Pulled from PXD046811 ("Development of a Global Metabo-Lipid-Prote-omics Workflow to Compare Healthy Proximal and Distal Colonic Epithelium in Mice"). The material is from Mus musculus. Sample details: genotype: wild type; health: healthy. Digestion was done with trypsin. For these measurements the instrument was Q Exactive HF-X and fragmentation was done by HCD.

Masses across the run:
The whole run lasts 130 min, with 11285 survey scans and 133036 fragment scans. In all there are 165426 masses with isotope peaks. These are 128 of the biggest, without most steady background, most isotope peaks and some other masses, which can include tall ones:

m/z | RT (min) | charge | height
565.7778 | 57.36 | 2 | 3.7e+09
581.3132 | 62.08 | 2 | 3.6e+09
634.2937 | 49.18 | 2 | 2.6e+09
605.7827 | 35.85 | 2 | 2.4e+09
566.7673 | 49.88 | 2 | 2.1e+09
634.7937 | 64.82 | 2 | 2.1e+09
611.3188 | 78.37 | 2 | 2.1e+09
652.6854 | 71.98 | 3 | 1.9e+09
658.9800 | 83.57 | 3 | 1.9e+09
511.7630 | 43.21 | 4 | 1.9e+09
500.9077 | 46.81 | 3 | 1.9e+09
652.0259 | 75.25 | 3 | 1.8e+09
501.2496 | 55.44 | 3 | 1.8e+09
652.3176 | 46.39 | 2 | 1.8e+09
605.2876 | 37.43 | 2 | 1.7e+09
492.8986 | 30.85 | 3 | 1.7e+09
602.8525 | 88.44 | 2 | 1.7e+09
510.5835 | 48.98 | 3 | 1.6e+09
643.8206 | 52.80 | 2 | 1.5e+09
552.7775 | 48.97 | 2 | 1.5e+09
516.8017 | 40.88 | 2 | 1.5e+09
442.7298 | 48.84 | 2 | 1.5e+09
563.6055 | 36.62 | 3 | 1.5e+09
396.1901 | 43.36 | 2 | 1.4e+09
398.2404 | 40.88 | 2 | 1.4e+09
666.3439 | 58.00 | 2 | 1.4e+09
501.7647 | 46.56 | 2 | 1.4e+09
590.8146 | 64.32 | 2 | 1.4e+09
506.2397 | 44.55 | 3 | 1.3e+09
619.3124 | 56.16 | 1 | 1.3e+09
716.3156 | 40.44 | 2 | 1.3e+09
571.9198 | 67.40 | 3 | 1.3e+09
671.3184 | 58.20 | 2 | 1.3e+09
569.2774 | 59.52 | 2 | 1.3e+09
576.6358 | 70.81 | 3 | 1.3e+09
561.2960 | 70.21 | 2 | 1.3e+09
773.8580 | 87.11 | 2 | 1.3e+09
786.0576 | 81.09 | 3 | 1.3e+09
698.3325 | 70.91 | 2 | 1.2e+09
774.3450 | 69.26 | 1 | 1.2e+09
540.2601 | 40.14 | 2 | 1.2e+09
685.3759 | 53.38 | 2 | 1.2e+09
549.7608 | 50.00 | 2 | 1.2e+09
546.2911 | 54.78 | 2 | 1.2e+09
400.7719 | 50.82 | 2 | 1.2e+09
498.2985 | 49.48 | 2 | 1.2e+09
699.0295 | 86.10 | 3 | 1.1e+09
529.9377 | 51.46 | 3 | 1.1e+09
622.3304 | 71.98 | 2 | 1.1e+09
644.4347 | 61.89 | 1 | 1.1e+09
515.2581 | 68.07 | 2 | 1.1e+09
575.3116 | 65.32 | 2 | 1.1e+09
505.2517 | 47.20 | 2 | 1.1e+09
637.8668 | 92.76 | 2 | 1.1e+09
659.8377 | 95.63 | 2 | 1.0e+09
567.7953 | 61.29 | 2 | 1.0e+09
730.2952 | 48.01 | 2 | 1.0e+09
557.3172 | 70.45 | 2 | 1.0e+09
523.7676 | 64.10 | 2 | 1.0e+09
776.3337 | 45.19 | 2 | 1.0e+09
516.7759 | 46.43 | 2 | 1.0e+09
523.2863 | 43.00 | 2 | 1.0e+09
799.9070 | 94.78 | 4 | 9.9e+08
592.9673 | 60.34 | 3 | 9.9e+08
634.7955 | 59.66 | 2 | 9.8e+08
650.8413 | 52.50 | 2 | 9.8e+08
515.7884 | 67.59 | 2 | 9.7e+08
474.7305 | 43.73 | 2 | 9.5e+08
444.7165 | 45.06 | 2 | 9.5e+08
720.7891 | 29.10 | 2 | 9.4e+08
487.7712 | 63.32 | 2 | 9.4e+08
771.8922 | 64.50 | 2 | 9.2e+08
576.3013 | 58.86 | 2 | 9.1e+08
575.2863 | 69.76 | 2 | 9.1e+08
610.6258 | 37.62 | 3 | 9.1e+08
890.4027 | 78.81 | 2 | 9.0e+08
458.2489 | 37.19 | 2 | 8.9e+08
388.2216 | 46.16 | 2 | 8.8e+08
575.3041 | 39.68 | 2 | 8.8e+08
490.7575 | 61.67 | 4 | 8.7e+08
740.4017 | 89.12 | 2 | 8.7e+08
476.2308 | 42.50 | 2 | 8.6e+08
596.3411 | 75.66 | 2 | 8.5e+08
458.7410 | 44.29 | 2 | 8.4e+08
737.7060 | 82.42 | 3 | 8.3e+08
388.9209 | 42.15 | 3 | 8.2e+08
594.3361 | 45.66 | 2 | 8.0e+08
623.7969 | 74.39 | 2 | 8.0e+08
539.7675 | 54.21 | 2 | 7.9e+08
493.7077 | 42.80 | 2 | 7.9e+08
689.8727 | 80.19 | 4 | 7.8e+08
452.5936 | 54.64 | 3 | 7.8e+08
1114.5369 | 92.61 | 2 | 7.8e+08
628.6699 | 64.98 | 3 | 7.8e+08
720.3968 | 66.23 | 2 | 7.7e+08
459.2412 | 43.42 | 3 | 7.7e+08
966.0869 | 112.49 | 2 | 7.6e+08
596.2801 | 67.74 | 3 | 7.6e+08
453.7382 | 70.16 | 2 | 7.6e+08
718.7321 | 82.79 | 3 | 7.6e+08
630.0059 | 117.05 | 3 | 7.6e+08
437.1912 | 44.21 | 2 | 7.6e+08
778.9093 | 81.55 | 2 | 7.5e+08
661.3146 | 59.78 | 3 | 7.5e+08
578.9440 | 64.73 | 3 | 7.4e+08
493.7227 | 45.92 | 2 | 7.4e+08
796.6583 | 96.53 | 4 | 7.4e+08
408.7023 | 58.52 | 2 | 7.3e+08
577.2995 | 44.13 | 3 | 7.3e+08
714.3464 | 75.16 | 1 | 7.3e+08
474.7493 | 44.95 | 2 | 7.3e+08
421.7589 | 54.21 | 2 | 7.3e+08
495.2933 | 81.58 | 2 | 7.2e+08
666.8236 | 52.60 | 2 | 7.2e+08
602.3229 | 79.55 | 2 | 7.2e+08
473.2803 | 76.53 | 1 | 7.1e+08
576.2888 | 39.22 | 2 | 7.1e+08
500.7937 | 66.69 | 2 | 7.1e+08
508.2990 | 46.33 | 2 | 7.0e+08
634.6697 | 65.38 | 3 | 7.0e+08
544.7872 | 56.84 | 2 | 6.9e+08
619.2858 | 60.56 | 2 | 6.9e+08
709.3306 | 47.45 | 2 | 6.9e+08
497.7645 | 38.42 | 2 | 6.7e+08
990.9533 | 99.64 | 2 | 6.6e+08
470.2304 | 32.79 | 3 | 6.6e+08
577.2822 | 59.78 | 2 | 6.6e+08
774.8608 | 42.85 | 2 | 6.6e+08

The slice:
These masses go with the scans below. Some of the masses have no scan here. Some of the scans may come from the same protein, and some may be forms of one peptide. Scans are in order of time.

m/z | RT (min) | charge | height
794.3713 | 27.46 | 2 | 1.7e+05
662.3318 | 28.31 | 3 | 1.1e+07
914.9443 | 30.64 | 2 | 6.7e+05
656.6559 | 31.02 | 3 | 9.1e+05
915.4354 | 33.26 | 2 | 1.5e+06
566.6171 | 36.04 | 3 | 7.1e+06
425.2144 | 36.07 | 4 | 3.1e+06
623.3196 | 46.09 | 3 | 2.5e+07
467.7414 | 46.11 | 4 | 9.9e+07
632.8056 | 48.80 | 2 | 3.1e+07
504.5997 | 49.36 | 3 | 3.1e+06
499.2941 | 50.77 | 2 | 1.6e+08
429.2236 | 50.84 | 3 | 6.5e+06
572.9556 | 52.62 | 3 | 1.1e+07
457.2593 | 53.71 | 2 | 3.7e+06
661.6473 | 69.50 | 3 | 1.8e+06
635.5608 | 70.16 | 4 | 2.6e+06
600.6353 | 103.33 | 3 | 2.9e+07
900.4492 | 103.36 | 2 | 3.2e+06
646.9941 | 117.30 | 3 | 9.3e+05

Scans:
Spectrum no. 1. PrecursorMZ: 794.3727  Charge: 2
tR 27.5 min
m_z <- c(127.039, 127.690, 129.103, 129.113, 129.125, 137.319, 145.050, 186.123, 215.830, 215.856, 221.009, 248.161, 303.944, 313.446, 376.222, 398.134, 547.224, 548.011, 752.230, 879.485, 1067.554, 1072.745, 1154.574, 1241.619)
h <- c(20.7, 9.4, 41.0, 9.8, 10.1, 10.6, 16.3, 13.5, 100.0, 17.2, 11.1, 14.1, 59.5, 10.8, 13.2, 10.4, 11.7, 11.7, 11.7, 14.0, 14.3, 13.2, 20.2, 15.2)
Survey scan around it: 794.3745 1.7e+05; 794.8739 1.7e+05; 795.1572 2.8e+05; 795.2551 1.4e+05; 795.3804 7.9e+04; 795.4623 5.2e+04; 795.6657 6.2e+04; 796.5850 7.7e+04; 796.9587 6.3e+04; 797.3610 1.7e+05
Top hit: DGSSSSSTTTTTVQTK
Estimated probability: 90%
Source protein: Smoothelin (Smtn, Q921U8) (or a close relative)
Peak assignments: y1-18 at 129.103; y11 at 1154.574; y12 at 1241.619; y10 at 1067.554; y2 at 248.161; y8 at 879.485; y3 at 376.222

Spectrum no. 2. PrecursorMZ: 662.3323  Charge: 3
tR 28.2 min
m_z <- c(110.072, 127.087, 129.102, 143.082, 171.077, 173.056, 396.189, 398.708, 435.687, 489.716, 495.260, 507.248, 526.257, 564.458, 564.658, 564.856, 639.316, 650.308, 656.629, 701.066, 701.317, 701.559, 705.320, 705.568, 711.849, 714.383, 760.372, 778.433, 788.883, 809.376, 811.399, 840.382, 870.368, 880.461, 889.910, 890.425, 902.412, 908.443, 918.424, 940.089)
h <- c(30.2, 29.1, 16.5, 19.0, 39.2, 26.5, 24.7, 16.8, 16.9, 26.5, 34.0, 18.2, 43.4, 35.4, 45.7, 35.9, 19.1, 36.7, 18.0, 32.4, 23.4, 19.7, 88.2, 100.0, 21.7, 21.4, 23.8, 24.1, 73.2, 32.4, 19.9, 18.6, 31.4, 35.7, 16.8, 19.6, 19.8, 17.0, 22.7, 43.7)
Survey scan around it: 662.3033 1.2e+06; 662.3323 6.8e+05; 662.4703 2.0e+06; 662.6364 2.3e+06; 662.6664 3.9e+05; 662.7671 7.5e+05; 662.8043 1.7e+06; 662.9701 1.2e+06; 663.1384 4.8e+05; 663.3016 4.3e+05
Top hit: RLENGSSSSSTTTTTVQTK
Estimated probability: 60%
Next best: another sequence or form 40%
Source protein: Smoothelin (Smtn, Q921U8), if the peptide is right
Peak assignments: b14^2 at 705.320; b4-18 at 495.260; b2-17^2 at 127.087; y7 at 778.433; b9 at 918.424; b6-18 at 639.316; y1-18 at 129.102

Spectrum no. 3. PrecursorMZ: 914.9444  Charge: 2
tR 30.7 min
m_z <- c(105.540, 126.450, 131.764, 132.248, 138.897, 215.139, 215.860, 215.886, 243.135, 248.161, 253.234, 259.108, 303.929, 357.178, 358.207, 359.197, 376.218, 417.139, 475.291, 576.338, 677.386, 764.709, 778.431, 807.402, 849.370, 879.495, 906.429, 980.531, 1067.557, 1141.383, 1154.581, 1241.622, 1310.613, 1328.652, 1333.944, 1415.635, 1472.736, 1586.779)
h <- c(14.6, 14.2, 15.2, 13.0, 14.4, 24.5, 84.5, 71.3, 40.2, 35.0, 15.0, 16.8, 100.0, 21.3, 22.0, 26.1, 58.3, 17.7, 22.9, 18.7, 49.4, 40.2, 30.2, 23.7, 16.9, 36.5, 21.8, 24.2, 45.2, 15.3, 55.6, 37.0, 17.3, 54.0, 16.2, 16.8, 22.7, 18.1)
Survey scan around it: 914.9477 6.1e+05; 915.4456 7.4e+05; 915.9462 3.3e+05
Top hit: LENGSSSSSTTTTTVQTK
Estimated probability: 99%
Source protein: Smoothelin (Smtn, Q921U8)
Peak assignments: y3 at 376.218; y11 at 1154.581; y13 at 1328.652; y6 at 677.386; y10 at 1067.557; b2 at 243.135; y12 at 1241.622; y8 at 879.495; y2 at 248.161; y7 at 778.431; y3-17 at 359.197; a2 at 215.139; y9 at 980.531; y4 at 475.291; y15 at 1472.736; y3-18 at 358.207; precursor-17^2 at 906.429; b3 at 357.178; y5 at 576.338; y16 at 1586.779; b9 at 849.370

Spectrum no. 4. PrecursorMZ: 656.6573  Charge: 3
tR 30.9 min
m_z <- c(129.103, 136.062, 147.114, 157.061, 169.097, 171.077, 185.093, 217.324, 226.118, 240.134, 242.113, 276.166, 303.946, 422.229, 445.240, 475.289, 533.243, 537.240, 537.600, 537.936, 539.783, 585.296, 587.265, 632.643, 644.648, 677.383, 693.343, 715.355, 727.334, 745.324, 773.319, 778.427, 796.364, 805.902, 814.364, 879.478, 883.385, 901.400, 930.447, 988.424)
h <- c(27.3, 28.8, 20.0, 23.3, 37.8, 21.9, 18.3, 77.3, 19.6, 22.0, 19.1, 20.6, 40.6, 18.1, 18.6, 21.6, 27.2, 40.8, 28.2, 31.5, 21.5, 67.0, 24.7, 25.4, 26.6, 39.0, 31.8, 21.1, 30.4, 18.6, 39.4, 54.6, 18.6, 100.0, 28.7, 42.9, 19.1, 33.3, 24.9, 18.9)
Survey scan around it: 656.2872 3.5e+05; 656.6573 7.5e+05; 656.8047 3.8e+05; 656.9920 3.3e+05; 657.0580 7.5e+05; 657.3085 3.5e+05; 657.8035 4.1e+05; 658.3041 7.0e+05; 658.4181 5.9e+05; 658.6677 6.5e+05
Against scan 3, the neutral mass is about 139.08 Da heavier. The peaks in common include that scan's y4, y6, y7 and y8. Shifted by that mass: that scan's b9 to 988.424 (b10 here).
Top hit: RLEN[-17.0265]GSSSSSTTTTTVQTK
Estimated probability: 65%
Next best: another sequence or form 35%
Source protein: Smoothelin (Smtn, Q921U8), if the peptide is right
Peak assignments: y7 at 778.427; y8 at 879.478; y6 at 677.383; b9 at 901.400; b7 at 727.334; b8 at 814.364; y1-18 at 129.103; b12-17^2 at 587.265; y4 at 475.289; y1 at 147.114; b9-18 at 883.385; b10 at 988.424; b8-18 at 796.364

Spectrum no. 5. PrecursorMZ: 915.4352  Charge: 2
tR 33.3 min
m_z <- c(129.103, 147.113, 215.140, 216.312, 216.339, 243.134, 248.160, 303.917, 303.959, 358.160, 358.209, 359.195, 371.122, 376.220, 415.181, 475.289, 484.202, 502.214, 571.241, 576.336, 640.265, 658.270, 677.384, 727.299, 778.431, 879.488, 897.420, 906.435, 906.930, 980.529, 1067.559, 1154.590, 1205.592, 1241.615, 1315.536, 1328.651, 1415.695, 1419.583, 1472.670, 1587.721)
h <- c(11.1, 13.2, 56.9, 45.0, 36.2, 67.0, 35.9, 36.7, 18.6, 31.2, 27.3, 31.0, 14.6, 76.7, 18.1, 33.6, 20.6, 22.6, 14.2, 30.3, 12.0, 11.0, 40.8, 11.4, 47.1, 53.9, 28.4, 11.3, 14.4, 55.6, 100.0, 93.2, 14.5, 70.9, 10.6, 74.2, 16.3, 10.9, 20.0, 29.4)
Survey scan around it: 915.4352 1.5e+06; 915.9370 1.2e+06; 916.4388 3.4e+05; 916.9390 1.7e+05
Against scan 3, the neutral mass is about 0.98 Da heavier. Recurring here: scan 3's y6, y7, y8, y9, y10, y11, y12 and y13. Moved by the same mass: that scan's b3 to 358.160.
Top hit: LEN[+0.9840]GSSSSSTTTTTVQTK
Estimated probability: 99%
Source protein: Smoothelin (Smtn, Q921U8)
Peak assignments: y10 at 1067.559; y11 at 1154.590; y3 at 376.220; y13 at 1328.651; y12 at 1241.615; b2 at 243.134; a2 at 215.140; y9 at 980.529; y8 at 879.488; y7 at 778.431; y6 at 677.384; y2 at 248.160; y4 at 475.289; b3 at 358.160; y3-17 at 359.195; y5 at 576.336; y16 at 1587.721; y3-18 at 358.209; b5 at 502.214; b5-18 at 484.202; b4 at 415.181; y14 at 1415.695; precursor-17^2 at 906.930; b6-18 at 571.241; y1 at 147.113; precursor-18^2 at 906.435; y1-18 at 129.103; b7-18 at 658.270

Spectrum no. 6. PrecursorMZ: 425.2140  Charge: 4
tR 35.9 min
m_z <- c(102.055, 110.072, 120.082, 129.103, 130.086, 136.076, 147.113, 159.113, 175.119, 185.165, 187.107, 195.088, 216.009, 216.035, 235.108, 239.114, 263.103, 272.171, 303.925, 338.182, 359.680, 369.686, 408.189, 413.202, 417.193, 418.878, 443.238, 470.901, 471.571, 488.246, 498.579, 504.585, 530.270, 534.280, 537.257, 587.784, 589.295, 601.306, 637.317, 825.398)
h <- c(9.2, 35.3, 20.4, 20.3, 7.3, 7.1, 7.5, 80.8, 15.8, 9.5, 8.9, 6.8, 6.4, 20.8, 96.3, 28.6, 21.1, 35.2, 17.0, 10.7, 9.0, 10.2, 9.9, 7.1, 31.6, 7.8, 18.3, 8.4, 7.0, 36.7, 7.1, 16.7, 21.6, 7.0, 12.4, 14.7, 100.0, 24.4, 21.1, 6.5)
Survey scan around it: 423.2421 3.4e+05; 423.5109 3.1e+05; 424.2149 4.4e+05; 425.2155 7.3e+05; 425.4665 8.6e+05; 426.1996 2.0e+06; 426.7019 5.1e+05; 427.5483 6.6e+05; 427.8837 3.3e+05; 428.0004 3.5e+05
Top hit: SVTHVTTFSHASPGNR
Estimated probability: 99%
Source protein: Smoothelin (Smtn, Q921U8)
Peak assignments: a2 at 159.113; immonium H at 110.072; y6 at 601.306; y5 at 530.270; y12^2 at 637.317; immonium F at 120.082; y4 at 443.238; y14^3 at 504.585; y1 at 175.119; y11^2 at 587.784; y10^2 at 537.257; int(VTH) at 338.182; y7^2 at 369.686; b2 at 187.107; y13^3 at 470.901; y8^2 at 413.202; y8 at 825.398

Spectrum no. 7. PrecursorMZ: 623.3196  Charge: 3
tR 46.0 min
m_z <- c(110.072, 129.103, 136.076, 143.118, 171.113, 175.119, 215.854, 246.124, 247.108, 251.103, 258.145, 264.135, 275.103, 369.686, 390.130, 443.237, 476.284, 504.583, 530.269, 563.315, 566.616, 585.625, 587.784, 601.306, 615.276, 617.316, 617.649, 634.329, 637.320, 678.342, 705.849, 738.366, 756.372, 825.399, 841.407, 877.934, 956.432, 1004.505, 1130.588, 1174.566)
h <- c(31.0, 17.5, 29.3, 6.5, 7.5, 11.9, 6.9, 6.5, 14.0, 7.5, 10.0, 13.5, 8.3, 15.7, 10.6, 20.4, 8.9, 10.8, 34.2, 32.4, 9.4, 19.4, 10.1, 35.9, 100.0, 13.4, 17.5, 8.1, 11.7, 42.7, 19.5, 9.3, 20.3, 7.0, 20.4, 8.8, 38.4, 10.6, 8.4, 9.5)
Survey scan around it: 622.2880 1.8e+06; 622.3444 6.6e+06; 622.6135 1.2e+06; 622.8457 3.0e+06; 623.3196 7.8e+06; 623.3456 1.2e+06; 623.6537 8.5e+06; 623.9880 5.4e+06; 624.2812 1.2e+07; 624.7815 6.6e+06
Compared with scan 6, this peptide measures about 170.11 Da heavier. Recurring here: that scan's y1, y4, y5, y6, y7^2, y8, y11^2 and y12^2.
Top hit: LGSVTHVTTFSHASPGNR
Estimated probability: 99%
Source protein: Smoothelin (Smtn, Q921U8)
Peak assignments: y6 at 601.306; y5 at 530.269; immonium H at 110.072; y4 at 443.237; y14^2 at 756.372; y13^2 at 705.849; y17^3 at 585.625; precursor-17^3 at 617.649; y7^2 at 369.686; precursor-18^3 at 617.316; y1 at 175.119; y12^2 at 637.320; y11^2 at 587.784; b3 at 258.145; y11 at 1174.566; y16^3 at 566.616; y7 at 738.366; y17^2 at 877.934; b11 at 1130.588; b12^2 at 634.329; b2 at 171.113; y8 at 825.399; a2 at 143.118
Likely interfering peptide: QYDYDSSTIR [z=2] - y4 at 476.284; y5 at 563.315; y6 at 678.342; y7 at 841.407; y8 at 956.432

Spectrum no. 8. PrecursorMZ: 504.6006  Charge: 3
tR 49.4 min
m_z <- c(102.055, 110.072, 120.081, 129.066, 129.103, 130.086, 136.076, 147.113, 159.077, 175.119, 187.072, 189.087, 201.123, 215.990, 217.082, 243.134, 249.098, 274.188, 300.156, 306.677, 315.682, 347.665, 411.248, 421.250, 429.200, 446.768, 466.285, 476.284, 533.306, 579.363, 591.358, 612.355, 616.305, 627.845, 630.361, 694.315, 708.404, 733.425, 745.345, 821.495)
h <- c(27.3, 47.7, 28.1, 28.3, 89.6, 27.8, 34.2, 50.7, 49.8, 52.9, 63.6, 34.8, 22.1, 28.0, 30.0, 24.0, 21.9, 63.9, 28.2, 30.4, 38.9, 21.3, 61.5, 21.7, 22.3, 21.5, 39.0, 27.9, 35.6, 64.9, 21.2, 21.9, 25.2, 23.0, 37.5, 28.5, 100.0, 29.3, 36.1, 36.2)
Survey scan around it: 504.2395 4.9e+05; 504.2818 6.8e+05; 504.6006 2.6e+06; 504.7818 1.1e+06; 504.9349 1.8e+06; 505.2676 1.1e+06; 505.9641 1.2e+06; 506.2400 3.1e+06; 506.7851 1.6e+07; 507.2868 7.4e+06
Top hit: N[+0.9840]TITHISNPGTVTR
Estimated probability: 80%
Next best: another sequence or form 20%
Source protein: Smoothelin (Smtn, Q921U8), if the peptide is right
Peak assignments: y1 at 175.119; immonium H at 110.072; y6^2 at 315.682; y6 at 630.361; y5 at 533.306; a2 at 189.087; y6-18^2 at 306.677; b2 at 217.082; y4 at 476.284; y6-18 at 612.355

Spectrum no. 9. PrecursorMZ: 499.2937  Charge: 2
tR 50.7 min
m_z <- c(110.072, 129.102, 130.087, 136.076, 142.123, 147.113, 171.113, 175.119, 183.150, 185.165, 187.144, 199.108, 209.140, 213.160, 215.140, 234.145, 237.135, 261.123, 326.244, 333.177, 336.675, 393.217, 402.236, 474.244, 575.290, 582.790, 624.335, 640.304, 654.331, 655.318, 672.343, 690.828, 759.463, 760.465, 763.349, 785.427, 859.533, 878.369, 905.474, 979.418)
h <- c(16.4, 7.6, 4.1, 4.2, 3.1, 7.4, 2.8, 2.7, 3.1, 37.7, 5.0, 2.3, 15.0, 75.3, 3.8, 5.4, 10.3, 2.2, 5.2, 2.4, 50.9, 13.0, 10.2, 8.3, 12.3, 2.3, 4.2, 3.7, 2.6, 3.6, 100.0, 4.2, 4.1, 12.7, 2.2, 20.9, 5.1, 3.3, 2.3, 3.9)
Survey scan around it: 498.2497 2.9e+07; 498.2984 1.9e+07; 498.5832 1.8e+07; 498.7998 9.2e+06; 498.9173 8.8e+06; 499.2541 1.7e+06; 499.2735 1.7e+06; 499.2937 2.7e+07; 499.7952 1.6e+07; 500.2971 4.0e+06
Top hit: VLLPTGNQR
Estimated probability: 99%
Source protein: Smoothelin (Smtn, Q921U8)
Peak assignments: y6 at 672.343; b2 at 213.160; y6^2 at 336.675; a2 at 185.165; y7 at 785.427; y7^2 at 393.217; y5 at 575.290; y4 at 474.244; b3 at 326.244; y6-17 at 655.318; int(PT-28) at 171.113; y1 at 175.119; y6-18 at 654.331; int(PT) at 199.108

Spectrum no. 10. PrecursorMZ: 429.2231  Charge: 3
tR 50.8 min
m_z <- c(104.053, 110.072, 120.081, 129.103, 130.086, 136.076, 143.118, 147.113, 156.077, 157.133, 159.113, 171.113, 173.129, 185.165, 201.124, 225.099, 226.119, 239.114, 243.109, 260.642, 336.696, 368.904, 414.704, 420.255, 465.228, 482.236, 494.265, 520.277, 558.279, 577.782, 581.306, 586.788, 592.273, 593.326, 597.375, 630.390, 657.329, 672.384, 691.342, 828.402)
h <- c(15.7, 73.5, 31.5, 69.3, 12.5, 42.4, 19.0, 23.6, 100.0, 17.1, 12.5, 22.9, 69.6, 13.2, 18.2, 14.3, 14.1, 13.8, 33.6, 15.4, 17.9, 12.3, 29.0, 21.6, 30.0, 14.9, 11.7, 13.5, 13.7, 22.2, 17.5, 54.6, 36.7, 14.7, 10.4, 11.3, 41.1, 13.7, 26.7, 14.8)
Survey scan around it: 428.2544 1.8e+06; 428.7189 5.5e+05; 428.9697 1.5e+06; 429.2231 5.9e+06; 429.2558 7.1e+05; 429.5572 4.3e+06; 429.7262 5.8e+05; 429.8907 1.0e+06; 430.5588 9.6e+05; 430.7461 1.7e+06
Compared with scan 7, this peptide measures about 582.29 Da lighter. The peaks in common include that scan's b2. Shifted by that mass, divided by the ion's charge: scan 7's y7 to 156.077 (y1 here), y8 to 243.109 (y2 here), y11 to 592.273 (y5 here), y13^2 to 414.704 (y7^2 here), y14^2 to 465.228 (y8^2 here).
Top hit: LGSVTHVTTFSH
Estimated probability: 99%
Source protein: Smoothelin (Smtn, Q921U8)
Peak assignments: y1 at 156.077; immonium H at 110.072; int(VT-28) at 173.129; y11^2 at 586.788; y5 at 592.273; y2 at 243.109; immonium F at 120.081; y8^2 at 465.228; y7^2 at 414.704; y6 at 691.342; b2 at 171.113; y11-18^2 at 577.782; a2 at 143.118; int(VT) at 201.124; y7 at 828.402; y2-18 at 225.099; int(TH) at 239.114; y10^2 at 558.279

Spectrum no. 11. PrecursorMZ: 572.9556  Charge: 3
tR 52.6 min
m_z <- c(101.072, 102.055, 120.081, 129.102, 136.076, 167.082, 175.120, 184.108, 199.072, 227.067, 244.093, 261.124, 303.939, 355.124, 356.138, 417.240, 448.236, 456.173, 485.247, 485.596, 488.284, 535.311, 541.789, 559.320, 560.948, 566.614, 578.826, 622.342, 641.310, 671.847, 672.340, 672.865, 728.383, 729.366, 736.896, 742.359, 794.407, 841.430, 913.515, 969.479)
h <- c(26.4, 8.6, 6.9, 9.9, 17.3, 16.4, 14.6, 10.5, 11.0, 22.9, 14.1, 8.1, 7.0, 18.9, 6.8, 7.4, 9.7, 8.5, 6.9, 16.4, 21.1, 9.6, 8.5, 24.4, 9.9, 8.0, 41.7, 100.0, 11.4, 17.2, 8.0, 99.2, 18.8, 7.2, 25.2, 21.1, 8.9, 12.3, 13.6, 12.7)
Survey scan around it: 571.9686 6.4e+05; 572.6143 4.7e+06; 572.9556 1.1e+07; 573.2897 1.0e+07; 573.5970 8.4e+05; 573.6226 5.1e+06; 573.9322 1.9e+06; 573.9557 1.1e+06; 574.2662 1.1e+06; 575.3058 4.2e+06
Top hit: EDQTSSRPGSLAALER
Estimated probability: 99%
Source protein: Smoothelin (Smtn, Q921U8)
Peak assignments: y12^2 at 622.342; y13^2 at 672.865; y11^2 at 578.826; immonium Q at 101.072; y14^2 at 736.896; y5 at 559.320; b2-18 at 227.067; y4 at 488.284; b3-18 at 355.124; y14-17^2 at 728.383; y1 at 175.120; int(DQ) at 244.093; y9 at 913.515; y10^2 at 535.311; y15^2 at 794.407; a1 at 102.055; b4-18 at 456.173

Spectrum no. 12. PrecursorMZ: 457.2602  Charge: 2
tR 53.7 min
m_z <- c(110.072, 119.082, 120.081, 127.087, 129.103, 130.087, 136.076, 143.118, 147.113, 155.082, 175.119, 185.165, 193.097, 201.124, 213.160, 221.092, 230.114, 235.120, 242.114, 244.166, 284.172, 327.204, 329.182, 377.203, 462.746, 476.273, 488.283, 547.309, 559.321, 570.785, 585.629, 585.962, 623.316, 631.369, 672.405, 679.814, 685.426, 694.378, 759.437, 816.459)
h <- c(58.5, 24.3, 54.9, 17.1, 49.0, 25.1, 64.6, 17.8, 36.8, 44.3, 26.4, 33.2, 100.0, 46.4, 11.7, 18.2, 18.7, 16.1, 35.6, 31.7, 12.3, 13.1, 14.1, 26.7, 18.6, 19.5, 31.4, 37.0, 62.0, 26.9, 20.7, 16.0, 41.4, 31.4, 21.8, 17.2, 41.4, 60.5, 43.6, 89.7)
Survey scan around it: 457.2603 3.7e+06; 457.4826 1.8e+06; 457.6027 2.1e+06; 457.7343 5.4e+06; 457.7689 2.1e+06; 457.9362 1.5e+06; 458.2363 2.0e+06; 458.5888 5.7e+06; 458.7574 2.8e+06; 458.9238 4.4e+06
Relative to scan 11, this peptide measures about 803.34 Da lighter. Recurring here: scan 11's y1, y4 and y5.
Top hit: PGSLAALER
Estimated probability: 99%
Source protein: Smoothelin (Smtn, Q921U8)
Peak assignments: y8 at 816.459; y5 at 559.321; b2 at 155.082; y7 at 759.437; b3 at 242.114; y4 at 488.283; y1 at 175.119; y6 at 672.405; a2 at 127.087; int(GSLA) at 329.182

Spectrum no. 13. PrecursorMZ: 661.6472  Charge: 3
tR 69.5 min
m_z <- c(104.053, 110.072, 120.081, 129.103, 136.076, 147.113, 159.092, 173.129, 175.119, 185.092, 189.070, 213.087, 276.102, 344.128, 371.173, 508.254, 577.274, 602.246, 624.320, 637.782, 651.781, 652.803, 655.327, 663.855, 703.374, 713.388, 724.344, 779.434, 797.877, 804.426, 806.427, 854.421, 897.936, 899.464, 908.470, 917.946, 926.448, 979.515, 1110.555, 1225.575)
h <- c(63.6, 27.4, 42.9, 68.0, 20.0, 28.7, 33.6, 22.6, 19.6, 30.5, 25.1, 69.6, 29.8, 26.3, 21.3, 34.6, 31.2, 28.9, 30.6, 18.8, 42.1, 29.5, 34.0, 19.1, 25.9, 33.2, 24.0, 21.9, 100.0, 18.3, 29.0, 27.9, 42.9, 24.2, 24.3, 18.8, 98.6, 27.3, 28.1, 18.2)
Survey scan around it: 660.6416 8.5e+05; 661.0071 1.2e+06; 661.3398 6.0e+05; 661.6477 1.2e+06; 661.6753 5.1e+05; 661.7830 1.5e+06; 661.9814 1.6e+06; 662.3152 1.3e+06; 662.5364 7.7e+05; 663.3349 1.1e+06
Top hit: MGSIFDREDQTSSRPGSL
Estimated probability: 90%
Source protein: Smoothelin (Smtn, Q921U8)
Peak assignments: y14^2 at 797.877; y17^2 at 926.448; immonium M at 104.053; y16^2 at 897.936; immonium F at 120.081; b3 at 276.102; y15^2 at 854.421; y7 at 703.374; b2 at 189.070; y13^2 at 724.344; b4-18 at 371.173; y8 at 804.426

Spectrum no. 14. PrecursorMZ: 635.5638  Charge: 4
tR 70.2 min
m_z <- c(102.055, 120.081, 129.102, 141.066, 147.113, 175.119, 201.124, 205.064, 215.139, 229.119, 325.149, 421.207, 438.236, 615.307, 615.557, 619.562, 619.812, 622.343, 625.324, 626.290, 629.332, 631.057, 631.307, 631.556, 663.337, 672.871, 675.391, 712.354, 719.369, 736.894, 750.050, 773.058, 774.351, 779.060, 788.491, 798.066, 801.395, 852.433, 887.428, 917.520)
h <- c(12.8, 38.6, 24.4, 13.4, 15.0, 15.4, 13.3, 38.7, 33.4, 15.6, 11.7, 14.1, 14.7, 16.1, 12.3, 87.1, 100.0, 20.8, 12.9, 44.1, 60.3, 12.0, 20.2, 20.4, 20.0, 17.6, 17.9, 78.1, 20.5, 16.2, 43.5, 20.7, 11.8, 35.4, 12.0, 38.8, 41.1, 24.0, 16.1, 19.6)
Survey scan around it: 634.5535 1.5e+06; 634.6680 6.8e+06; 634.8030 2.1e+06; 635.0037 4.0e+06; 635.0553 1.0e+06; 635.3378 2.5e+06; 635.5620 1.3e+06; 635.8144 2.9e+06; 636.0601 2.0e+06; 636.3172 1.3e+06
Compared with scan 11, the neutral mass is about 822.38 Da heavier. The peaks in common include scan 11's y1, y12^2, y13^2 and y14^2.
Top hit: M[+15.9949]GSIFDREDQTSSRPGSLAALER
Estimated probability: 90%
Source protein: Smoothelin (Smtn, Q921U8)
Peak assignments: precursor-64^4 iso1 at 619.812; precursor-64^4 at 619.562; y19^3 at 712.354; y20^3 at 750.050; y22^3 at 798.066; b2 at 205.064; immonium F at 120.081; y21^3 at 779.060; y12^2 at 622.343; precursor-17^4 iso1 at 631.556; precursor-17^4 at 631.307; y18^3 at 663.337; y13^2 at 672.871; y14^2 at 736.894; y1 at 175.119; b2-64 at 141.066; immonium E at 102.055; precursor-18^4 at 631.057

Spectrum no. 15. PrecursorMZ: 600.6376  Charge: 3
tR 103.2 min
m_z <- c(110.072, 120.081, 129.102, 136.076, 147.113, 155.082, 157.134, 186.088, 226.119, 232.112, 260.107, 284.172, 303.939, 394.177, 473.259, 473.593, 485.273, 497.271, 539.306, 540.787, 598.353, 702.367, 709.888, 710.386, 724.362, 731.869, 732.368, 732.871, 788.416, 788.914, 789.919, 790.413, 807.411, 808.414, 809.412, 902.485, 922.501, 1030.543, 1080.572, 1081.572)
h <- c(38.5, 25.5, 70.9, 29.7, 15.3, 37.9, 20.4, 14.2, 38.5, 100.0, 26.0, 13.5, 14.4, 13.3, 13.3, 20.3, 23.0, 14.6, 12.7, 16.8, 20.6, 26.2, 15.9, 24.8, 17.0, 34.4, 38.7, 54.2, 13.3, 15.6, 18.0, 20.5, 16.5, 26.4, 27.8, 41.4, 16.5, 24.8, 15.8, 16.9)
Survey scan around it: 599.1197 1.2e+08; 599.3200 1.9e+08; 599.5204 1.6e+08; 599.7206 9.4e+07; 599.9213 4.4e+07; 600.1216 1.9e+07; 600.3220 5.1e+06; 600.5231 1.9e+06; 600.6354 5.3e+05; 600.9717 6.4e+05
Top hit: C[+57.0215]VFTYVQSLYNHLR
Estimated probability: 90%
Source protein: Smoothelin (Smtn, Q921U8) (or a close relative)
Peak assignments: a2 at 232.112; y7 at 902.485; immonium H at 110.072; immonium Y at 136.076; y5 at 702.367; b2 at 260.107; immonium F at 120.081; y8 at 1030.543; y4 at 539.306

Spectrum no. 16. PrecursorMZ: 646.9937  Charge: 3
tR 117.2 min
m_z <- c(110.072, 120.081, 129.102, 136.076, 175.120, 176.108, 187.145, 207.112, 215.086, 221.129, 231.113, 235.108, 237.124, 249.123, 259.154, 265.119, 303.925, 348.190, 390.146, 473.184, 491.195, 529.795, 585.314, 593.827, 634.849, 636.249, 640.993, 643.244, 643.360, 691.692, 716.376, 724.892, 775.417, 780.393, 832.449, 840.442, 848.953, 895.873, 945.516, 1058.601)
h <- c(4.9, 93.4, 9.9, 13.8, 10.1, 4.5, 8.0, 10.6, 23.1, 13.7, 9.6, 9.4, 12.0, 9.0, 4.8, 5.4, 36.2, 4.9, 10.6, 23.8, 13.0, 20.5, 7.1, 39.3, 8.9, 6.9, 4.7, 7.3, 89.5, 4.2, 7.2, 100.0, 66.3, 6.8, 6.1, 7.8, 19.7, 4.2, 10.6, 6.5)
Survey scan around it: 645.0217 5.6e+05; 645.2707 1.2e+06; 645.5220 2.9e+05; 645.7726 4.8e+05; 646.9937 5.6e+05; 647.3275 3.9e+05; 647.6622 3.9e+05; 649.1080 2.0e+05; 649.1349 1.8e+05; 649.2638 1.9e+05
Top hit: not identified

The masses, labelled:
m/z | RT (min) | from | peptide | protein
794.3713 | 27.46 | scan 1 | DGSSSSSTTTTTVQTK | Smtn (or a close relative)
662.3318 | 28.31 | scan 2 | RLENGSSSSSTTTTTVQTK (uncertain) | Smtn, if the peptide is right
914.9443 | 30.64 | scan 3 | LENGSSSSSTTTTTVQTK | Smtn
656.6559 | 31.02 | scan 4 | RLEN[-17.0265]GSSSSSTTTTTVQTK (uncertain) | Smtn, if the peptide is right
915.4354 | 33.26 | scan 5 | LEN[+0.9840]GSSSSSTTTTTVQTK | Smtn
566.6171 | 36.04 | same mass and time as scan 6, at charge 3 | SVTHVTTFSHASPGNR | Smtn
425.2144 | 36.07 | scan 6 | SVTHVTTFSHASPGNR | Smtn
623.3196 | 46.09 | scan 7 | LGSVTHVTTFSHASPGNR | Smtn
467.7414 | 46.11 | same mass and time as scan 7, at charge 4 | LGSVTHVTTFSHASPGNR | Smtn
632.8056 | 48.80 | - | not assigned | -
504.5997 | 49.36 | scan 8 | N[+0.9840]TITHISNPGTVTR (uncertain) | Smtn, if the peptide is right
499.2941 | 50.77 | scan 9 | VLLPTGNQR | Smtn
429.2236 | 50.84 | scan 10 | LGSVTHVTTFSH | Smtn
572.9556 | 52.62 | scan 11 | EDQTSSRPGSLAALER | Smtn
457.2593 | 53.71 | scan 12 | PGSLAALER | Smtn
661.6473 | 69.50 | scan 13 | MGSIFDREDQTSSRPGSL | Smtn
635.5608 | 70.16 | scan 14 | M[+15.9949]GSIFDREDQTSSRPGSLAALER | Smtn
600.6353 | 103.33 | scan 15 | C[+57.0215]VFTYVQSLYNHLR | Smtn (or a close relative)
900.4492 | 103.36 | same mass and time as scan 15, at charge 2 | C[+57.0215]VFTYVQSLYNHLR | Smtn (or a close relative)
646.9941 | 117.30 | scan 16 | not assigned | -

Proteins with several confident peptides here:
- Scans 1, 3, 5, 6, 7, 9, 10, 11, 12, 13, 14 and 15: 11 peptides of Smoothelin (Smtn, Q921U8). These scans cover residues 475-483, 519-536, 693-710, 724-746 and 899-912 of its 923 residues. 2 of the peptides could also come from a close relative. Scans 2, 4 and 8 may belong here too.